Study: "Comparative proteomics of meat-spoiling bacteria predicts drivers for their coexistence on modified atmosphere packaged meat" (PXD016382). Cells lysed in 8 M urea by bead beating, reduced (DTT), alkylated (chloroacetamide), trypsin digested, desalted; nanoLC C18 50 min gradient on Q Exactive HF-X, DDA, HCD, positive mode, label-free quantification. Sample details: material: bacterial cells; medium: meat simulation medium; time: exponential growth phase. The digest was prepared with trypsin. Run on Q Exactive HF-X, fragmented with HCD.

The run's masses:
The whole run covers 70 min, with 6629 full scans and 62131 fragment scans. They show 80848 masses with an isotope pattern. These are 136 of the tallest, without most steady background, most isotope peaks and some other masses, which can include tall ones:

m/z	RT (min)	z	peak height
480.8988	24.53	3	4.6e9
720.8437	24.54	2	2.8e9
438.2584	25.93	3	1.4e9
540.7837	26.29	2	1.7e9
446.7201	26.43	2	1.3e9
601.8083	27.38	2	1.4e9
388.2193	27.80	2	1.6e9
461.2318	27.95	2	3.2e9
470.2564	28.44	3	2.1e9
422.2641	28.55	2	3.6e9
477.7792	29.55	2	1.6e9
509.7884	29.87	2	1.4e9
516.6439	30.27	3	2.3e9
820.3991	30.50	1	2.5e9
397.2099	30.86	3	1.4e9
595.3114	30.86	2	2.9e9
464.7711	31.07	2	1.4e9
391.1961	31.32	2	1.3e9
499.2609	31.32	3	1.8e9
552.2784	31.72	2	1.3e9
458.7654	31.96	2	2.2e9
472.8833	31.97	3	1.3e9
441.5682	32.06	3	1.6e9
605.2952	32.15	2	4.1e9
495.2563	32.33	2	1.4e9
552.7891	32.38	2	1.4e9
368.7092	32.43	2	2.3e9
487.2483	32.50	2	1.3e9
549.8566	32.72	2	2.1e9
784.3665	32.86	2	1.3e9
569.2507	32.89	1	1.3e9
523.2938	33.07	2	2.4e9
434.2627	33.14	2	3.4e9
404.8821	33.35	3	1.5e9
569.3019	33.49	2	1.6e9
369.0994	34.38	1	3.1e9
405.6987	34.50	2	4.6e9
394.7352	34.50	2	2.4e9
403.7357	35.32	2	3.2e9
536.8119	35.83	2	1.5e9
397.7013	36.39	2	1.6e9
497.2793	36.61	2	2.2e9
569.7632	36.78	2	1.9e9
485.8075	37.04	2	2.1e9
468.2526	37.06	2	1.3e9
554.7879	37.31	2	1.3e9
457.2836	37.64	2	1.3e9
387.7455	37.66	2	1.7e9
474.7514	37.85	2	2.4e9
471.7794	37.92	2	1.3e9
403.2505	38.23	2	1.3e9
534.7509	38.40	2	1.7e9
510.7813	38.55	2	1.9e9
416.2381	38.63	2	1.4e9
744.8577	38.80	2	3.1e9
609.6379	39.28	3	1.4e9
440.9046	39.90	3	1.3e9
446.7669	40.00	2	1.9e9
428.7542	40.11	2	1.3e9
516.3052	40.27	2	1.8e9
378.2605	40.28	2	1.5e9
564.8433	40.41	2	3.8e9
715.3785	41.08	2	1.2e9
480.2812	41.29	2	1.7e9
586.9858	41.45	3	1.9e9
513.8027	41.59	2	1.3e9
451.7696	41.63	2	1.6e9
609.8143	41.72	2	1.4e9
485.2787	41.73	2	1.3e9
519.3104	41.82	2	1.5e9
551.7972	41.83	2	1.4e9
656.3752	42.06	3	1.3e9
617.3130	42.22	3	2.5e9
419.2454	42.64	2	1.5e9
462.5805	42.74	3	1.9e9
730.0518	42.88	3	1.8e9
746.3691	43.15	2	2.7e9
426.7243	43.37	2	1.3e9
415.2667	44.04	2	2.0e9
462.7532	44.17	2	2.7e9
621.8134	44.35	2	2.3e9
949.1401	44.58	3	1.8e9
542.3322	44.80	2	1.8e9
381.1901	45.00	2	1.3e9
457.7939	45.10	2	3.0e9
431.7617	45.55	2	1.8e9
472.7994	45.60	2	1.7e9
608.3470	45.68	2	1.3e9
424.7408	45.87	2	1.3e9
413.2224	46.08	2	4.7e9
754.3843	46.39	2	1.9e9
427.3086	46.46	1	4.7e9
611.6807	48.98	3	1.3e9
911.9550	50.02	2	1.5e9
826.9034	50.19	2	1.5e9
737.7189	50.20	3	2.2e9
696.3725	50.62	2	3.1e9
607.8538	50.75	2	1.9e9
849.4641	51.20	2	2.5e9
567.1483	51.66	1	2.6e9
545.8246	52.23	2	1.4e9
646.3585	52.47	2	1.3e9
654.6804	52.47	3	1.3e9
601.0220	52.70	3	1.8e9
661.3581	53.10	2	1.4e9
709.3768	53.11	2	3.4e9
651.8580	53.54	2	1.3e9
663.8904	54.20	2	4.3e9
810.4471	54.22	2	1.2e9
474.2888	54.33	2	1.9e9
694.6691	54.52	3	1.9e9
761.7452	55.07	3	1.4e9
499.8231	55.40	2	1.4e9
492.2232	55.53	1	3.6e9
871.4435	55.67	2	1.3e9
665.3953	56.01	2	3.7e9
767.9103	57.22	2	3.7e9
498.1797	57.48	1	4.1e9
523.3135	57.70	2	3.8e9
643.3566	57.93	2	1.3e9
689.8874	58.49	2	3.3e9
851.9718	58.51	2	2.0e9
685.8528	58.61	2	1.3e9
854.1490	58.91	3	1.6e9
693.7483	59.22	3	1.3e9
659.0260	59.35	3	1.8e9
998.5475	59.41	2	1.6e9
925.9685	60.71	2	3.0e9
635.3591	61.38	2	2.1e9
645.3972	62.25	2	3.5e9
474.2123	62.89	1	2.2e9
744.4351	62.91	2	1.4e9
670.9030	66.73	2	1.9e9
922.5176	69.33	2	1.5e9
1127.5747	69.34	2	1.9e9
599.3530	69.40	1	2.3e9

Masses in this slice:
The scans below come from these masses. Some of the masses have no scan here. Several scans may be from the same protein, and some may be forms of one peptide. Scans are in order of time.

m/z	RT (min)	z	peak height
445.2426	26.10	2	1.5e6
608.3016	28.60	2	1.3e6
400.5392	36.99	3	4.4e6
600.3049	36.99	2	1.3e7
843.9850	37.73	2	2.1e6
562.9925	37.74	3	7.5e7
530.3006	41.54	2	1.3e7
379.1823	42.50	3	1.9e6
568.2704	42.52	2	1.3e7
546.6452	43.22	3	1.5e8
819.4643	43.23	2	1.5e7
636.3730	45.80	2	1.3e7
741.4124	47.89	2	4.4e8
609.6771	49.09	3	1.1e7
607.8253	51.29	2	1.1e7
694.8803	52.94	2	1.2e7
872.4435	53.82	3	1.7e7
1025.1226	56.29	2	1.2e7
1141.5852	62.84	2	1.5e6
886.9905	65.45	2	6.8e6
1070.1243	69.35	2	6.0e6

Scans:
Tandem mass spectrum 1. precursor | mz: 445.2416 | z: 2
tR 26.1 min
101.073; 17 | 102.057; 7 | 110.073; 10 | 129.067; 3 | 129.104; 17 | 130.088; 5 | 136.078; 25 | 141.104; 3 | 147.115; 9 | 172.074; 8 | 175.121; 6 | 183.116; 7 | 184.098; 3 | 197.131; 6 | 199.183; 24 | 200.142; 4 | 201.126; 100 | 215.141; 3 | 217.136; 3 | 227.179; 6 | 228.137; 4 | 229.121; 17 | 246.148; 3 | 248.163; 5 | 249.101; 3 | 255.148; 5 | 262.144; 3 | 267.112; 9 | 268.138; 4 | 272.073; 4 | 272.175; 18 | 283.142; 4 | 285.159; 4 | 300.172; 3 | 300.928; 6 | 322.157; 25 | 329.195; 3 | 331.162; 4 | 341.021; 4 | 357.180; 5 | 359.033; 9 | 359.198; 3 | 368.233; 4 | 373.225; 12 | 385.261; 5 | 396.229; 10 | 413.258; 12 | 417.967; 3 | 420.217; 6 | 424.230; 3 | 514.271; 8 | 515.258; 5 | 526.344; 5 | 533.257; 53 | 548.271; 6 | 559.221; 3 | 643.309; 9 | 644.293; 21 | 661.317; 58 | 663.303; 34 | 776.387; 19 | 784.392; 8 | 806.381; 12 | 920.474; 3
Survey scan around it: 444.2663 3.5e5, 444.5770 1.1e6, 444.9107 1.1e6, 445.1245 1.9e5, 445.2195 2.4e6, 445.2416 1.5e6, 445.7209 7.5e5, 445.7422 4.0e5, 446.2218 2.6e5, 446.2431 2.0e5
Shortlist: {"ILDQSADK": "99%"}
Source protein: Small ribosomal subunit protein uS10 (rpsJ, A0AAW9K159)
Fragment ions:
immonium Q 101.073
y1-H2O 129.104
y1-NH3 130.088
y1 147.115
a2 199.183
b2 227.179
y2 262.144
y4 420.217
y5 548.271
y6 663.303
y7 776.387

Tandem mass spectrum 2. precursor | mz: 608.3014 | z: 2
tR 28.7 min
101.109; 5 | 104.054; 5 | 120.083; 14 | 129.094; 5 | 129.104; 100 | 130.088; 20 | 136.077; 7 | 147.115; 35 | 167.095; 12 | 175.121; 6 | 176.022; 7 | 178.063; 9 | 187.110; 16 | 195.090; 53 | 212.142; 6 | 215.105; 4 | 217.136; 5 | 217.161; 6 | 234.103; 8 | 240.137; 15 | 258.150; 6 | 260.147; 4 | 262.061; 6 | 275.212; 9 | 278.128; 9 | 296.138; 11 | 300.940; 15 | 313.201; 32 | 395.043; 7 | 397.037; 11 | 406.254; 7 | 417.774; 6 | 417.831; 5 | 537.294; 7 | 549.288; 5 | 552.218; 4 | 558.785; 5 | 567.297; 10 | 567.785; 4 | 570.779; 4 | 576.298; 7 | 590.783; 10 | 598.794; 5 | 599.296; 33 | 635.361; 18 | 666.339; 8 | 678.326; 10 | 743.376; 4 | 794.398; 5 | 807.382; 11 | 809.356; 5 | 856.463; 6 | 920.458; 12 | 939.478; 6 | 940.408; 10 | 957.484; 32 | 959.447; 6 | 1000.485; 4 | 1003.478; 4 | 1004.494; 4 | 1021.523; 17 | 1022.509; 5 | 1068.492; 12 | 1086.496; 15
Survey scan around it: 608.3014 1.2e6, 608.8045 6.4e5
Shortlist: {"GHTLEENM[Oxidation]LR": "99%"}
Source protein: acetyl-CoA carboxytransferase (RAK27_06100, A0AAW9JSG3)
Fragment ions:
immonium M 104.054
a2 167.095
y1 175.121
b2 195.090
b3-H2O 278.128
b3 296.138
y4 549.288
y9-H2O++ 570.779
precursor-CH4SO++ 576.298
precursor-H2O++ 599.296
y5 678.326
y6-CH4SO 743.376
y6 807.382
y7-CH4SO 856.463
y7 920.458
y8-NH3 1004.494
y8 1021.523

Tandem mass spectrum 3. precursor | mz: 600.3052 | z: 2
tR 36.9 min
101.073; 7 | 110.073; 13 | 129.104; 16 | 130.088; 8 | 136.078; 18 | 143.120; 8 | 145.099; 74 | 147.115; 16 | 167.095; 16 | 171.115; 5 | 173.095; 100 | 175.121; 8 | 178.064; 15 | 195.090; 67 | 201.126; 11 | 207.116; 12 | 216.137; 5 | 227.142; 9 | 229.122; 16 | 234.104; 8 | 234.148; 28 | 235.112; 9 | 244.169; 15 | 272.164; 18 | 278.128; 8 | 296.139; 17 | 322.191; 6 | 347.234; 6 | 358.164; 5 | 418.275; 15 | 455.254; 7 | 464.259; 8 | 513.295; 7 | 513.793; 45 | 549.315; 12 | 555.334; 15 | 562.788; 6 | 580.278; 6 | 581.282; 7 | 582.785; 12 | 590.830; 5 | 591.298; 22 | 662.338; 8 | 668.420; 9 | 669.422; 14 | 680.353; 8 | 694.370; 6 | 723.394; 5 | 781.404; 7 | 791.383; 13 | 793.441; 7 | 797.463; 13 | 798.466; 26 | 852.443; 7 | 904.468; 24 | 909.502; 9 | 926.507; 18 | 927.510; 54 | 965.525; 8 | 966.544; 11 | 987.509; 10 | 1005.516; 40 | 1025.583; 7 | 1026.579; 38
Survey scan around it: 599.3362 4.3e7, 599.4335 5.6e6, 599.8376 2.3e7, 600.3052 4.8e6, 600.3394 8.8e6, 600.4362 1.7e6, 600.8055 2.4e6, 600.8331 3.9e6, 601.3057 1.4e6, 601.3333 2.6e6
Relative to scan 2, this peptide measures about 15.99 Da lighter. The peaks in common include scan 2's b2, b3 and y1. Moved by the same mass: scan 2's y5 to 662.338, y6 to 791.383, y7 to 904.468, y8 to 1005.516.
Shortlist: {"GHTLEENMLR": "99%"}
Source protein: acetyl-CoA carboxytransferase (RAK27_06100, A0AAW9JSG3)
Fragment ions:
immonium H 110.073
a2 167.095
y1 175.121
b2 195.090
b3-H2O 278.128
b3 296.139
y9-H2O++ 562.788
precursor-H2O++ 591.298
y5 662.338
y6 791.383
y7 904.468
y8-H2O 987.509
y8 1005.516
Likely interfering peptide: TAVEELHAISK/2 at m/z 599.33, with y1 147.115, b2 173.095, y2 234.148, b3 272.164, y3 347.234, y4 418.275, y5 555.334, y6 668.420, y7 797.463, y8 926.507, y9 1025.583

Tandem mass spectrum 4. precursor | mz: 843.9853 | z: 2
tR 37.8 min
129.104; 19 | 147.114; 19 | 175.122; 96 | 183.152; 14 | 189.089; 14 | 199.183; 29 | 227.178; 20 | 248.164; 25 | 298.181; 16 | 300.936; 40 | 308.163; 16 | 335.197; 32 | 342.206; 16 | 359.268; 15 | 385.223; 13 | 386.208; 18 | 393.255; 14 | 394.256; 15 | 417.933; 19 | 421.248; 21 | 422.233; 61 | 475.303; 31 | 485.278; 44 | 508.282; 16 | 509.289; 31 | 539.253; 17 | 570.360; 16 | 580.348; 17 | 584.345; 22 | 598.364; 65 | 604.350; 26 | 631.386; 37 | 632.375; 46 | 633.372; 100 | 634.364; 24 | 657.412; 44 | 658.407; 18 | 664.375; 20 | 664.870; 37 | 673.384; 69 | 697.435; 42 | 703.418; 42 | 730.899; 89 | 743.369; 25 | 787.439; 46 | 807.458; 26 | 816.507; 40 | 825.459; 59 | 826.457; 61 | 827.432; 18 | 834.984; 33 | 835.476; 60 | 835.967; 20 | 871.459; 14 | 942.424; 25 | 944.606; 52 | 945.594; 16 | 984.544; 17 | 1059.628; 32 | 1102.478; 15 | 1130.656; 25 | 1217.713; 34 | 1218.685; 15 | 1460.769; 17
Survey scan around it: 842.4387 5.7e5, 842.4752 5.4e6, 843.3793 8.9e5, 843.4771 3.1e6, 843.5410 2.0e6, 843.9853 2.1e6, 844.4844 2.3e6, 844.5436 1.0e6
Compared with scan 1, this peptide measures about 797.49 Da heavier. The peaks in common include scan 1's b2. Shifted by that mass: that scan's y1 to 944.606 (y8 here), y2 to 1059.628 (y9 here), y4 to 1217.713 (y11 here), y6 to 1460.769 (y13 here).
Shortlist: {"ILDQSADKIVETAKR": "99%"}
Source protein: Small ribosomal subunit protein uS10 (rpsJ, A0AAW9K159)
Fragment ions:
y1 175.122
a2 199.183
b2 227.178
b3 342.206
y4 475.303
y5 604.350
y12-H2O++ 664.375
y12-NH3++ 664.870
y12++ 673.384
y6 703.418
y13++ 730.899
b7 743.369
y14++ 787.439
y7 816.507
precursor-H2O++ 834.984
precursor-NH3++ 835.476
b8 871.459
y8 944.606
b9 984.544
y9 1059.628
y10 1130.656
y11 1217.713
y13 1460.769

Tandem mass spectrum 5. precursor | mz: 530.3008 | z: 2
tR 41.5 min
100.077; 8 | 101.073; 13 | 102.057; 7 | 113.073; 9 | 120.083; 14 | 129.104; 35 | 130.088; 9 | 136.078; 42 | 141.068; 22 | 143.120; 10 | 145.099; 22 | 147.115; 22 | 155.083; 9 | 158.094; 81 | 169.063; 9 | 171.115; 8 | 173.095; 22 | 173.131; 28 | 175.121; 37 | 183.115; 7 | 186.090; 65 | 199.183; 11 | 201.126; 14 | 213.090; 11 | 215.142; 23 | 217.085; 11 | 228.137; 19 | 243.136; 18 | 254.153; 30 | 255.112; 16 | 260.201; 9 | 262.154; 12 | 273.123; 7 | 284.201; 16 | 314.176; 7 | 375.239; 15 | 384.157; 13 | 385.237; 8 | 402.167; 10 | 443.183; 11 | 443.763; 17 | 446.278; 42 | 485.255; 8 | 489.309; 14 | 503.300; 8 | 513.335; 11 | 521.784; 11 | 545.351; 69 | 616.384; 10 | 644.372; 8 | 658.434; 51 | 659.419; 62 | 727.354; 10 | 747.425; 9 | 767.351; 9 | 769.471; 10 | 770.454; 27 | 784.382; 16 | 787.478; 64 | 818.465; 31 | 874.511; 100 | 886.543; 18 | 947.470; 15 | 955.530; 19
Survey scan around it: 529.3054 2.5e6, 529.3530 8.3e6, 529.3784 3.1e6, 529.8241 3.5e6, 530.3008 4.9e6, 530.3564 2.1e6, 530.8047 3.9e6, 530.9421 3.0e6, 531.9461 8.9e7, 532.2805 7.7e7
Shortlist: {"NASEIVALSR": "99%"}
Source protein: acetyl-CoA carboxytransferase (RAK27_06100, A0AAW9JSG3)
Fragment ions:
immonium E 102.057
int. VA-CO 143.120
a2 158.094
b2-NH3 169.063
int. VA 171.115
int. LS-CO 173.131
y1 175.121
int. LS-H2O 183.115
b2 186.090
int. LS 201.126
int. EI-CO 215.142
int. SE 217.085
int. EI 243.136
b3-H2O 255.112
y2 262.154
b3 273.123
int. IVA 284.201
y3 375.239
b4-H2O 384.157
y7-H2O++ 385.237
b4 402.167
y4 446.278
precursor-NH3++ 521.784
y5 545.351
y6 658.434
y7-H2O 769.471
y7-NH3 770.454
y7 787.478
y8 874.511

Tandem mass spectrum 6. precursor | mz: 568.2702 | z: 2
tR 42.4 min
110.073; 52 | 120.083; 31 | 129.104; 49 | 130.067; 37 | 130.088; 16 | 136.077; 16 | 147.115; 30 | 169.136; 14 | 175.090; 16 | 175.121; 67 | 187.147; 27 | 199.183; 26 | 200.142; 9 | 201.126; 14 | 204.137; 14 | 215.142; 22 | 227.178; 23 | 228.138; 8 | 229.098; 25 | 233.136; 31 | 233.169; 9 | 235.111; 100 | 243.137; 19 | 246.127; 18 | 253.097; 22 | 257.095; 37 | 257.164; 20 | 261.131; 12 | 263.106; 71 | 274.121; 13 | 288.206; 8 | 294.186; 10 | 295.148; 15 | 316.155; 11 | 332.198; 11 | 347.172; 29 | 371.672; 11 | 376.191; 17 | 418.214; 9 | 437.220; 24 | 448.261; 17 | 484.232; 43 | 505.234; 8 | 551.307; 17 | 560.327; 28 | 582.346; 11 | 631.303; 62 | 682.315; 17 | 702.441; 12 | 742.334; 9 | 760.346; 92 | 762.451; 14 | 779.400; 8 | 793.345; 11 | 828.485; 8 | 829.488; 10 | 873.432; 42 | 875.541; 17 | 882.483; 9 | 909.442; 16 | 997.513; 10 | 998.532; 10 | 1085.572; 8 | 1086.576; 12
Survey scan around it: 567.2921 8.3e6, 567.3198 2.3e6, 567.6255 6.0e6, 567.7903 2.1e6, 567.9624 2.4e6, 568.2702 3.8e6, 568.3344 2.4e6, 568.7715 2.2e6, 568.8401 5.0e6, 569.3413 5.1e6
Shortlist: {"DFIEFHGDR": "99%"}
Source protein: acetyl-CoA carboxytransferase (RAK27_06100, A0AAW9JSG3)
Fragment ions:
immonium H 110.073
immonium F 120.083
y1 175.121
int. IE-CO 215.142
a2 235.111
int. IE 243.137
b2 263.106
y5++ 316.155
y3 347.172
y6-H2O++ 371.672
b3 376.191
y7++ 437.220
y4 484.232
b4 505.234
y5 631.303
y6-H2O 742.334
y6 760.346
y7 873.432

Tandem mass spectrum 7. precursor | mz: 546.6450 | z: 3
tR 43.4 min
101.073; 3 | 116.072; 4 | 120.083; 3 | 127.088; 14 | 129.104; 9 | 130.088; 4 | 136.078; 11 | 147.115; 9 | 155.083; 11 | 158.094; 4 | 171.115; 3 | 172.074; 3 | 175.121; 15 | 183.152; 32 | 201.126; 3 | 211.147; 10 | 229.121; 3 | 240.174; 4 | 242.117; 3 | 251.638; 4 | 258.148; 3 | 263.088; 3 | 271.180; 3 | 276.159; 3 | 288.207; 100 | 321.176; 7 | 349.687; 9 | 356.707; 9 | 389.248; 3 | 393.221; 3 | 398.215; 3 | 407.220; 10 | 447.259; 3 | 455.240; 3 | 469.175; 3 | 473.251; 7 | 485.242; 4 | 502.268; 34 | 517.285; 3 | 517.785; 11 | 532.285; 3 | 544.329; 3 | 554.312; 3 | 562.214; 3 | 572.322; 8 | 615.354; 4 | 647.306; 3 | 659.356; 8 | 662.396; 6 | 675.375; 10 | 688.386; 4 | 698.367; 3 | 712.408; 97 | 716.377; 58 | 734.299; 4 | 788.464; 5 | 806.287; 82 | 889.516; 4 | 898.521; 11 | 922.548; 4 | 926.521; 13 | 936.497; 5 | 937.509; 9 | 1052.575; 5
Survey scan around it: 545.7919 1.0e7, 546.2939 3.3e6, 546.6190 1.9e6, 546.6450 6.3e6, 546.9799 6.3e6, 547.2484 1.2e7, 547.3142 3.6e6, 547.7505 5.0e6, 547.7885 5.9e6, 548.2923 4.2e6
Shortlist: {"RTGASVSGPIPLPTER": "99%"}
Source protein: Small ribosomal subunit protein uS10 (rpsJ, A0AAW9K159)
Fragment ions:
int. GP-CO 127.088
int. GP 155.083
b3++ 158.094
y1 175.121
int. PI-CO 183.152
int. PI 211.147
int. SGP 242.117
y4++ 251.638
int. ASV 258.148
b7-H2O++ 321.176
b8-H2O++ 349.687
y6++ 356.707
b9-H2O++ 398.215
b9++ 407.220
b5-H2O 455.240
b5 473.251
y4-NH3 485.242
y4 502.268
a6 544.329
b6-H2O 554.312
b6 572.322
y5 615.354
b7 659.356
a8 688.386
b8-H2O 698.367
y6 712.408
b8 716.377
a10 898.521
y8 922.548
b10 926.521

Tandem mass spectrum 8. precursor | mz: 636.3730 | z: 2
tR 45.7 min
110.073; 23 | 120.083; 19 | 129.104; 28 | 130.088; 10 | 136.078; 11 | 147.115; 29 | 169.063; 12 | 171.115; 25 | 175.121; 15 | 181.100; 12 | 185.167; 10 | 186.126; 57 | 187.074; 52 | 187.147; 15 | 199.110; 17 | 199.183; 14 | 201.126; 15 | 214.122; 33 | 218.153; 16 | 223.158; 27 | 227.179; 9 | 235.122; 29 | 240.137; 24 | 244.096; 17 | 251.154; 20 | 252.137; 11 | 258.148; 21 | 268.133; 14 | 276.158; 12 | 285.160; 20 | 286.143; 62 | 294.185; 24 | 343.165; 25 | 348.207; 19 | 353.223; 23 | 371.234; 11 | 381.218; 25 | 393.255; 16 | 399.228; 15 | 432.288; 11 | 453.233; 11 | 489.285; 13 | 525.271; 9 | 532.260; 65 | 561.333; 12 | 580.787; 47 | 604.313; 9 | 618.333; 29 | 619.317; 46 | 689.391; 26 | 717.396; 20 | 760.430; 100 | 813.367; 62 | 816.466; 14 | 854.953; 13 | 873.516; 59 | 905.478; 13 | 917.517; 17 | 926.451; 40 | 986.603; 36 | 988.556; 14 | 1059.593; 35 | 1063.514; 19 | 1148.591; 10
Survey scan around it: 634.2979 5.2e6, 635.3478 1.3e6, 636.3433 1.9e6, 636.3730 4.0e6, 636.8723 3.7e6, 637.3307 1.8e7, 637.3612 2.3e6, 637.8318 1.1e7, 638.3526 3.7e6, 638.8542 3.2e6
Shortlist: {"EGVLLAQETIAK": "99%"}
Source protein: acetyl-CoA carboxytransferase (RAK27_06100, A0AAW9JSG3)
Fragment ions:
y1-H2O 129.104
y1-NH3 130.088
y1 147.115
b2-H2O 169.063
b2 187.074
y2-NH3 201.126
y2 218.153
a3 258.148
b3-H2O 268.133
b3 286.143
a4 371.234
b4-H2O 381.218
b4 399.228
y4 432.288
y5 561.333
y6 689.391
y7 760.430
y8 873.516
y9 986.603
Likely interfering peptide: IPHISTGDMFR/2 at m/z 637.33, with y1 175.121, b3 348.207, y3 453.233, y7 813.367, y8 926.451, y9 1063.514

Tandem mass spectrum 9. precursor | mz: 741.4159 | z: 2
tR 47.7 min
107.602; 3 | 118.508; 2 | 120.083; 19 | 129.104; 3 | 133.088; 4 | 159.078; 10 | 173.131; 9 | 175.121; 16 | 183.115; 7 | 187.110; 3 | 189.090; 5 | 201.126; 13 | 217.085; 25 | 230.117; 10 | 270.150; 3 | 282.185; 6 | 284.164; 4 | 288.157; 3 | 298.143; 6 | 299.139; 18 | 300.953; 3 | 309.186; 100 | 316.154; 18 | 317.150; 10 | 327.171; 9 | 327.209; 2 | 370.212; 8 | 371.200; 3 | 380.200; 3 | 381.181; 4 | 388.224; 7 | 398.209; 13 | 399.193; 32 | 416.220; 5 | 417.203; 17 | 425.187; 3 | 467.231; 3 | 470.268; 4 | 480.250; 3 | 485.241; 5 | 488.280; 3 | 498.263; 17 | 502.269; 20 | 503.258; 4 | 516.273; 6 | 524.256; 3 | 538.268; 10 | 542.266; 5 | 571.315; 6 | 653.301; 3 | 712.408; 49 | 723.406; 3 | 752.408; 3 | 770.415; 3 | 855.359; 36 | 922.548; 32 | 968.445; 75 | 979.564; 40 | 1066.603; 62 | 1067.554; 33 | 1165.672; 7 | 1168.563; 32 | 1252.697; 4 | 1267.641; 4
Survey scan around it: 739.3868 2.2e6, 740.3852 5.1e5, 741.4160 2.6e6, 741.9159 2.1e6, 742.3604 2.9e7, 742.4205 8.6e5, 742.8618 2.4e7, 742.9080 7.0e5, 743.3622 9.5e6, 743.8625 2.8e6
Relative to scan 7, this peptide measures about 156.10 Da lighter. The peaks in common include scan 7's y1, y4, y6 and y8. Shifted by that mass: that scan's b5 to 317.150 (b4 here), b6 to 416.220 (b5 here), b10 to 770.415 (b9 here).
Shortlist: {"TGASVSGPIPLPTER": "99%"}
Source protein: Small ribosomal subunit protein uS10 (rpsJ, A0AAW9K159)
Fragment ions:
b2 159.078
y1 175.121
b3 230.117
b4-H2O 299.139
b4 317.150
a5 388.224
b5-H2O 398.209
b5 416.220
b6-H2O 485.241
y4 502.269
b7-H2O 542.266
y6 712.408
b9-H2O 752.408
b9 770.415
y8 922.548
y9 979.564
y10 1066.603
y11 1165.672
y12 1252.697
Likely interfering peptide: TDVTVIDSDFTDR/2 at m/z 742.36, with b2 217.085, b3 316.154, b4 417.203, b5 516.273, y4 538.268, y5 653.301, y7 855.359, y8 968.445, y10 1168.563, y11 1267.641

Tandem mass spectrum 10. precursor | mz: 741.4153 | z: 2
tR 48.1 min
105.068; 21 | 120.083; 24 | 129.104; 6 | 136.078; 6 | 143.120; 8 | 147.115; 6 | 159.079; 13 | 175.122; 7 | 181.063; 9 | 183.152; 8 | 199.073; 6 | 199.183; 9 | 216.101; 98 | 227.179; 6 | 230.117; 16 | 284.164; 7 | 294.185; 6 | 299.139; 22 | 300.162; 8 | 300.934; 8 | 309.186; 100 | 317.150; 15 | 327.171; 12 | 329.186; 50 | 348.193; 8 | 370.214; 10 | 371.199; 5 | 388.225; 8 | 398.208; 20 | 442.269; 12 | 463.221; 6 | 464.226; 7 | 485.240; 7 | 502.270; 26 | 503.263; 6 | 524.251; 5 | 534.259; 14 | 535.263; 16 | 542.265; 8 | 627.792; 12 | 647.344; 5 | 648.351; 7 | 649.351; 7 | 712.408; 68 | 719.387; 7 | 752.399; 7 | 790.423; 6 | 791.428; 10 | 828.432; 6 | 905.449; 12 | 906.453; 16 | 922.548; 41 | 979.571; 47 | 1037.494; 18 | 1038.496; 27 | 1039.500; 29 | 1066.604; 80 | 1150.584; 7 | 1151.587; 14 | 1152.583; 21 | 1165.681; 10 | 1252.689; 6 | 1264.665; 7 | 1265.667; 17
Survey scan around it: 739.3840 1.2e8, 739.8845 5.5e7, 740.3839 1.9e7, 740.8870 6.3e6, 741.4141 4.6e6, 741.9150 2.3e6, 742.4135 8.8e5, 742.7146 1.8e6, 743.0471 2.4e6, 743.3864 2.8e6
The same precursor as scan 9 and at about the same time. The peaks in common include that scan's b4, y1, y4, y6, y8, y9, y10 and y11.
Shortlist: {"TGASVSGPIPLPTER": "99%"}
Source protein: Small ribosomal subunit protein uS10 (rpsJ, A0AAW9K159)
Fragment ions:
b2 159.079
y1 175.122
int. GAS 216.101
b3 230.117
b4-H2O 299.139
b4 317.150
b5-H2O 398.208
b6-H2O 485.240
y4 502.270
b7-H2O 542.265
y6 712.408
b9-H2O 752.399
y8 922.548
y9 979.571
y10 1066.604
y11 1165.681

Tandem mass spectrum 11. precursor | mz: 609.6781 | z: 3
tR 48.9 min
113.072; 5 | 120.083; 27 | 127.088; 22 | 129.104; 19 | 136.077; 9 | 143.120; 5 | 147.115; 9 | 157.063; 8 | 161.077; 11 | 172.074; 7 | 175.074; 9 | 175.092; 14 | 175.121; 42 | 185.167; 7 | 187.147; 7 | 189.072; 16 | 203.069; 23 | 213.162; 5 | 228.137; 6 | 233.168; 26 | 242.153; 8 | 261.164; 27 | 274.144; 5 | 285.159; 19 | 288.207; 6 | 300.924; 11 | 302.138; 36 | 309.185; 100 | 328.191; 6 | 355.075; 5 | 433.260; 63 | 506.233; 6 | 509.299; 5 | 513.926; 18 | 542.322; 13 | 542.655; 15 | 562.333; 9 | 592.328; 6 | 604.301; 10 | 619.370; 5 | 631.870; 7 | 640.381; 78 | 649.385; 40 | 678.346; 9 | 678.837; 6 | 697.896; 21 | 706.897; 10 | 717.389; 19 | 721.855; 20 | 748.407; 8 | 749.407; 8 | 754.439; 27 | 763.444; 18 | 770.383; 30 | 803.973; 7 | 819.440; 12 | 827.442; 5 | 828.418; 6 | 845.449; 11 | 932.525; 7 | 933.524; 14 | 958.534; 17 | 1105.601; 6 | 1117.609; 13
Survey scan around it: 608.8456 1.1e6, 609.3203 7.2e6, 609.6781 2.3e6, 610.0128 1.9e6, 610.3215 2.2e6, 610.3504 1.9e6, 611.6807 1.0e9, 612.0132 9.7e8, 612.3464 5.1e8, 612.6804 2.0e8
Shortlist: none found

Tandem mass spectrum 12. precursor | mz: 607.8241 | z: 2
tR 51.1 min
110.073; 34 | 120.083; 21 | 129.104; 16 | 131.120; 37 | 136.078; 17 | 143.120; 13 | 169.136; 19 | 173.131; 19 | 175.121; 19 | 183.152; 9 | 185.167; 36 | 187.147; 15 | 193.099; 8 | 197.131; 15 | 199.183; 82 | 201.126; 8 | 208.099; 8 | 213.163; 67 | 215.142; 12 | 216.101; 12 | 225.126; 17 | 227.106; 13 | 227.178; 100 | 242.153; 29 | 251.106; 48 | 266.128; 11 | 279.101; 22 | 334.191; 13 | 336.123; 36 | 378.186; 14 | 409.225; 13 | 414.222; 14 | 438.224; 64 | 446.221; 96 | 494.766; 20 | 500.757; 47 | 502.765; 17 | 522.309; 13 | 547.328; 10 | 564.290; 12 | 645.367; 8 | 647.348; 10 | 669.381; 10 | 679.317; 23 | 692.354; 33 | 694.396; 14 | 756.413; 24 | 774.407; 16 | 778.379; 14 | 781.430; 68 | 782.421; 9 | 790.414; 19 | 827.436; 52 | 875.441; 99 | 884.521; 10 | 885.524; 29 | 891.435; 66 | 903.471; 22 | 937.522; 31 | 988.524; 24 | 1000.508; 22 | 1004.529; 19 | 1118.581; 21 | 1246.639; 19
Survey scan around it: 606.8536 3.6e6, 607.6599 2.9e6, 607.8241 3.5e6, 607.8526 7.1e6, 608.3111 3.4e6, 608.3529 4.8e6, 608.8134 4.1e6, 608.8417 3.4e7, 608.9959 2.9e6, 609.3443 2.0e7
Shortlist: {"LTPEELIEDR": "90%"}
Source protein: acetyl-CoA carboxytransferase (RAK27_06100, A0AAW9JSG3)
Fragment ions:
y1 175.121
a2 187.147
b2-H2O 197.131
b2 215.142
y8++ 500.757
y5 645.367
y6 774.407
y8 1000.508
Likely interfering peptide: LILPVDSVC[Carbamidomethyl]AK/2 at m/z 607.85, with b2 227.178, y3 378.186, y5 564.290, y6 679.317, y8 875.441, y9 988.524

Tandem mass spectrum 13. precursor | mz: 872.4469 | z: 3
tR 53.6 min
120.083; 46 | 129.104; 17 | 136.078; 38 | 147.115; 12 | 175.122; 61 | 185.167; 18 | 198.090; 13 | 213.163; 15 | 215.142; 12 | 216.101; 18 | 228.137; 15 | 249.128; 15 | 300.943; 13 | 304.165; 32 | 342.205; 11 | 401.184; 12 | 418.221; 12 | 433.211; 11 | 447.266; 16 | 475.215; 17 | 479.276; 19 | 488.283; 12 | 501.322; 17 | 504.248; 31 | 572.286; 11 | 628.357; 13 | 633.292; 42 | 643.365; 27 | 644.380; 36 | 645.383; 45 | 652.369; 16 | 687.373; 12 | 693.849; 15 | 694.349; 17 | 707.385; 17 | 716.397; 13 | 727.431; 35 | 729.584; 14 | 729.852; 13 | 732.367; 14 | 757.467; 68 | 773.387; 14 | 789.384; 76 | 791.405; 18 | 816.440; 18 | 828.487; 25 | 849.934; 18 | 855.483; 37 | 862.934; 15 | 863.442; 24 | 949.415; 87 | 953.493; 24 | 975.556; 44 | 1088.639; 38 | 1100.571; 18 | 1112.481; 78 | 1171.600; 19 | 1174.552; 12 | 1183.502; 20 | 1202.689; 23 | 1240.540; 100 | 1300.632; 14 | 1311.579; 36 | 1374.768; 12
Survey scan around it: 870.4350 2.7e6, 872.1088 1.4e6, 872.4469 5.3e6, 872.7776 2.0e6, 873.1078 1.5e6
Shortlist: {"FNRPIVTFINTAGAYC[Carbamidomethyl]GVEAEER via the M+1 peak": "99%"}
Source protein: acetyl-CoA carboxytransferase (RAK27_06100, A0AAW9JSG3)
Fragment ions:
immonium F 120.083
immonium Y 136.078
y1 175.122
int. IV-CO 185.167
int. NT-H2O 198.090
int. IV 213.163
int. NT 216.101
int. IN 228.137
int. TF 249.128
y2 304.165
b3 418.221
y3 433.211
y8++ 475.215
b8-H2O++ 479.276
b8++ 488.283
y4 504.248
b5 628.357
y5 633.292
b11-H2O++ 643.365
b11++ 652.369
b13-H2O++ 707.385
b13++ 716.397
b6 727.431
y6 732.367
y7 789.384
b7 828.487
y8 949.415
b8 975.556
b9 1088.639
y9 1112.481
y10 1183.502
b10 1202.689
y11 1240.540
y12 1311.579
b12 1374.768

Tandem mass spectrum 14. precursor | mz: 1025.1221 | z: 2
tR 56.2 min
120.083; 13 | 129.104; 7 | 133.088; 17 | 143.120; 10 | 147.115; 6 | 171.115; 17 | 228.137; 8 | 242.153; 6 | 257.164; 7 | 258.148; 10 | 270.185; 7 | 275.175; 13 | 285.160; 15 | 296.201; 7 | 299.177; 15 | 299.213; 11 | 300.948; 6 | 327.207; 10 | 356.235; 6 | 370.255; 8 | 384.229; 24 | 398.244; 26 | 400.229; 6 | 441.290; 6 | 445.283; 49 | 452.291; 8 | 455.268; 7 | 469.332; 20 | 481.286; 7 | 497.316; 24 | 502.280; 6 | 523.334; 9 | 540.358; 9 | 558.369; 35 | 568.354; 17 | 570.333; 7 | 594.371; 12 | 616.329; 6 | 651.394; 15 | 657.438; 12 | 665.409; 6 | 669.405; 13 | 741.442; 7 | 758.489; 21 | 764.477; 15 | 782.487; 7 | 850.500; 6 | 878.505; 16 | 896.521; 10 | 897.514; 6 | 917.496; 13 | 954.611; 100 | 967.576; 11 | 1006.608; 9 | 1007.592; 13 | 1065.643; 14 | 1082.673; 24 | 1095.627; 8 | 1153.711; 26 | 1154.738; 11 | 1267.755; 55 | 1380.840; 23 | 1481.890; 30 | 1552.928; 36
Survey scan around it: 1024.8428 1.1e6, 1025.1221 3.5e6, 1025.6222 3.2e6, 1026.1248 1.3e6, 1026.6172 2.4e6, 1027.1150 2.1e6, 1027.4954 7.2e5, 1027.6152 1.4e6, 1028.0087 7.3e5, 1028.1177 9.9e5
Shortlist: {"AVVGGIATLNAQPVTVIGIQK": "99%"}
Source protein: acetyl-CoA carboxytransferase (RAK27_06100, A0AAW9JSG3)
Fragment ions:
y1-H2O 129.104
a2 143.120
y1 147.115
b2 171.115
int. LN 228.137
int. IQ 242.153
y2-H2O 257.164
y2-NH3 258.148
b3 270.185
y2 275.175
int. LNA 299.177
a4 299.213
b4 327.207
a5 356.235
b5 384.229
y4 445.283
b6 497.316
a7 540.358
y5 558.369
b7 568.354
b8-H2O 651.394
y6 657.438
b8 669.405
y14++ 741.442
y7 758.489
b9-H2O 764.477
b9 782.487
y9 954.611
b11 967.576
y10-NH3 1065.643
y10 1082.673
b12 1095.627
y11 1153.711
y12 1267.755
y13 1380.840
y14 1481.890
y15 1552.928

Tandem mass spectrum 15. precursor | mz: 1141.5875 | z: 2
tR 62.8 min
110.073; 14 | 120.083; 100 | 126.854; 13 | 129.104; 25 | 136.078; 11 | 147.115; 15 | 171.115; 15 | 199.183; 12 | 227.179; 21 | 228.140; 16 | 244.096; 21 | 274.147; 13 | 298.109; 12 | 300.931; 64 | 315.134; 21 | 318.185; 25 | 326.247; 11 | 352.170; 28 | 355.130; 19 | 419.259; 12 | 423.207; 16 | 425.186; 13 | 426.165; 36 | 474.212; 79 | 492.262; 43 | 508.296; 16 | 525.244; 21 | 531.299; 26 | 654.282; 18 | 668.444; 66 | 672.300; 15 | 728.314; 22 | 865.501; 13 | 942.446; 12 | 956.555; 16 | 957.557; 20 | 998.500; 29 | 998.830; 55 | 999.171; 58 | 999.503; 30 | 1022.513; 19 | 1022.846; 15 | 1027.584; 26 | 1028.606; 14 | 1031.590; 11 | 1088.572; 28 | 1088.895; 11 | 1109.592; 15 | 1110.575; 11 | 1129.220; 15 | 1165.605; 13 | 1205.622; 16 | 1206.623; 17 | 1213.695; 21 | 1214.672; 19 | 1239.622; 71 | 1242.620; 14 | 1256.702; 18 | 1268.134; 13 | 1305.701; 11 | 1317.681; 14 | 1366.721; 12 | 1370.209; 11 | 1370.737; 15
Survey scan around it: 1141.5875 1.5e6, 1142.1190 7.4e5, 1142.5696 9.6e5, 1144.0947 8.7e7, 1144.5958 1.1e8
Shortlist: none found

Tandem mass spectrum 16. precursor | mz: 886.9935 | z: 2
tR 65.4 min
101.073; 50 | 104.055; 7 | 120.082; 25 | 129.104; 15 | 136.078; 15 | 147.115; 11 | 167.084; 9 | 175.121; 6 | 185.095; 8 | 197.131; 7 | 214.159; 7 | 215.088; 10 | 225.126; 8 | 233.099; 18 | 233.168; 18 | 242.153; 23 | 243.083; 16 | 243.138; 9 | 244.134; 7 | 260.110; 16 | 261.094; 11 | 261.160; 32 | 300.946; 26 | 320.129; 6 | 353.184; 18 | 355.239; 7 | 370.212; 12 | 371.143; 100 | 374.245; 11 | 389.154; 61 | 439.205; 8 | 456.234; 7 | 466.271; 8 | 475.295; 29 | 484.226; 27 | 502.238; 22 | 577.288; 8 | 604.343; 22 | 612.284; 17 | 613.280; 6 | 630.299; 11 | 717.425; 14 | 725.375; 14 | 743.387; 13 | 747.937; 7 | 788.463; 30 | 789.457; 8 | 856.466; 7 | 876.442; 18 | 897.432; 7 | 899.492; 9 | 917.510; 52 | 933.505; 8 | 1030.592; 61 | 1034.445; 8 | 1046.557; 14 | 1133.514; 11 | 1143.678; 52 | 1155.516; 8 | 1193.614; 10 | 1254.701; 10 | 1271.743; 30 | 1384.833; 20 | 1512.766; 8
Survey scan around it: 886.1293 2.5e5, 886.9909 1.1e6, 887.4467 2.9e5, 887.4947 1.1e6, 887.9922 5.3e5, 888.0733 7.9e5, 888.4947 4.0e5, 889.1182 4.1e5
Shortlist: {"EMQLQLIEALETLNK": "99%"}
Source protein: acetyl-CoA carboxytransferase (RAK27_06100, A0AAW9JSG3)
Fragment ions:
immonium Q 101.073
immonium M 104.055
y1-H2O 129.104
y1 147.115
int. QL-CO 214.159
int. IE-H2O 225.126
a2 233.099
int. QL 242.153
b2-H2O 243.083
int. IE 243.138
y2-NH3 244.134
int. MQ 260.110
b2 261.094
y2 261.160
int. LQL 355.239
int. QLQ 370.212
b3-H2O 371.143
y3 374.245
b3 389.154
y4 475.295
b4-H2O 484.226
b4 502.238
y5 604.343
b5-H2O 612.284
b5-NH3 613.280
b5 630.299
y6 717.425
b6-H2O 725.375
b6 743.387
y13-H2O++ 747.937
y7 788.463
b7 856.466
y8-H2O 899.492
y8 917.510
y9 1030.592
y10 1143.678
y11-NH3 1254.701
y11 1271.743
y12 1384.833

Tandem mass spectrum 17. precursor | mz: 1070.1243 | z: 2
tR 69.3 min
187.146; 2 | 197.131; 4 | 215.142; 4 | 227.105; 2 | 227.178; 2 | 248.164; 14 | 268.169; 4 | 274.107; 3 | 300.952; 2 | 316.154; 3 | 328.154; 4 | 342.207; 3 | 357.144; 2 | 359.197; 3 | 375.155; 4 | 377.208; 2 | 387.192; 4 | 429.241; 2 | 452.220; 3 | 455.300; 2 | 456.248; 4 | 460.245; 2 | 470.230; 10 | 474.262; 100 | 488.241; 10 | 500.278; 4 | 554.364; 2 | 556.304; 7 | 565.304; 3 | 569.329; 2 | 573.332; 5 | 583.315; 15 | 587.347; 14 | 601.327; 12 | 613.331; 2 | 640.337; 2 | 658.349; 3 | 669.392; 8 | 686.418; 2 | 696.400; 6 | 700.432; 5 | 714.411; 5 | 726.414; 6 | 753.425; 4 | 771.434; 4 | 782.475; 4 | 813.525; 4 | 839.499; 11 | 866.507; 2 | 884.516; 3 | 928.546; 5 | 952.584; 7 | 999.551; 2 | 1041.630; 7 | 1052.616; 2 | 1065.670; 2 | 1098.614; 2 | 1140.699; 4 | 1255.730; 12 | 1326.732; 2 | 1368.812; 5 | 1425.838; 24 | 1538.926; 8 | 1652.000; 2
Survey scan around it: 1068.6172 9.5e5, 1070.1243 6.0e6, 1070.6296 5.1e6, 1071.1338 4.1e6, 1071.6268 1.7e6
Shortlist: {"LTASDLLGLDVIDLLIPETK": "99%"}
Source protein: acetyl-CoA carboxytransferase (RAK27_06100, A0AAW9JSG3)
Fragment ions:
a2 187.146
b2-H2O 197.131
b2 215.142
int. PE 227.105
int. LL 227.178
y2 248.164
b3-H2O 268.169
int. ASD 274.107
int. SDL 316.154
int. PET 328.154
int. DLL 342.207
y3-H2O 359.197
int. TASD 375.155
y3 377.208
int. ASDL 387.192
int. SDLL 429.241
y4-H2O 456.248
a5 460.245
b5-H2O 470.230
y4 474.262
b5 488.241
a6 573.332
b6-H2O 583.315
y5 587.347
b6 601.327
a7 686.418
b7-H2O 696.400
y6 700.432
b7 714.411
b8-H2O 753.425
b8 771.434
y7 813.525
b9-H2O 866.507
b9 884.516
y8 928.546
b10 999.551
y9 1041.630
b11 1098.614
y10 1140.699
y11 1255.730
b13 1326.732
y12 1368.812
y13 1425.838
y14 1538.926
y15 1652.000

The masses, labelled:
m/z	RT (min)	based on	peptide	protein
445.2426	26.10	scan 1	ILDQSADK	rpsJ
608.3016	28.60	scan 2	GHTLEENM[Oxidation]LR	acetyl-CoA carboxytransferase (A0AAW9JSG3)
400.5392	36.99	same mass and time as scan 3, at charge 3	GHTLEENMLR	acetyl-CoA carboxytransferase (A0AAW9JSG3)
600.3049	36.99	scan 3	GHTLEENMLR	acetyl-CoA carboxytransferase (A0AAW9JSG3)
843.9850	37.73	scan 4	ILDQSADKIVETAKR	rpsJ
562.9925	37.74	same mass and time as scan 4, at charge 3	ILDQSADKIVETAKR	rpsJ
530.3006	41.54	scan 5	NASEIVALSR	acetyl-CoA carboxytransferase (A0AAW9JSG3)
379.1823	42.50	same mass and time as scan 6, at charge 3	DFIEFHGDR	acetyl-CoA carboxytransferase (A0AAW9JSG3)
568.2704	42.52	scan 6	DFIEFHGDR	acetyl-CoA carboxytransferase (A0AAW9JSG3)
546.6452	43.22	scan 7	RTGASVSGPIPLPTER	rpsJ
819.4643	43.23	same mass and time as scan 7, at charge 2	RTGASVSGPIPLPTER	rpsJ
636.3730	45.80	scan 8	EGVLLAQETIAK	acetyl-CoA carboxytransferase (A0AAW9JSG3)
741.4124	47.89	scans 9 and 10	TGASVSGPIPLPTER	rpsJ
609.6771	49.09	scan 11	unknown	-
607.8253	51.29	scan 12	LTPEELIEDR	acetyl-CoA carboxytransferase (A0AAW9JSG3)
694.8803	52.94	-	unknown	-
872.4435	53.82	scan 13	FNRPIVTFINTAGAYC[Carbamidomethyl]GVEAEER via the M+1 peak	acetyl-CoA carboxytransferase (A0AAW9JSG3)
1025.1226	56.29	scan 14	AVVGGIATLNAQPVTVIGIQK	acetyl-CoA carboxytransferase (A0AAW9JSG3)
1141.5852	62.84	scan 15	unknown	-
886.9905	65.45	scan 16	EMQLQLIEALETLNK	acetyl-CoA carboxytransferase (A0AAW9JSG3)
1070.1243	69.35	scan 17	LTASDLLGLDVIDLLIPETK	acetyl-CoA carboxytransferase (A0AAW9JSG3)

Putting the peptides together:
- Scans 1, 4, 7, 9 and 10: 4 peptides of Small ribosomal subunit protein uS10 (rpsJ, A0AAW9K159). These scans cover residues 17-46 of its 102 residues.
- Scans 2, 3, 5, 6, 8, 12, 13, 14, 16 and 17: 9 peptides of acetyl-CoA carboxytransferase (RAK27_06100, A0AAW9JSG3). These scans cover residues 6-15, 32-40, 47-77, 100-122 and 200-256 of its 263 residues.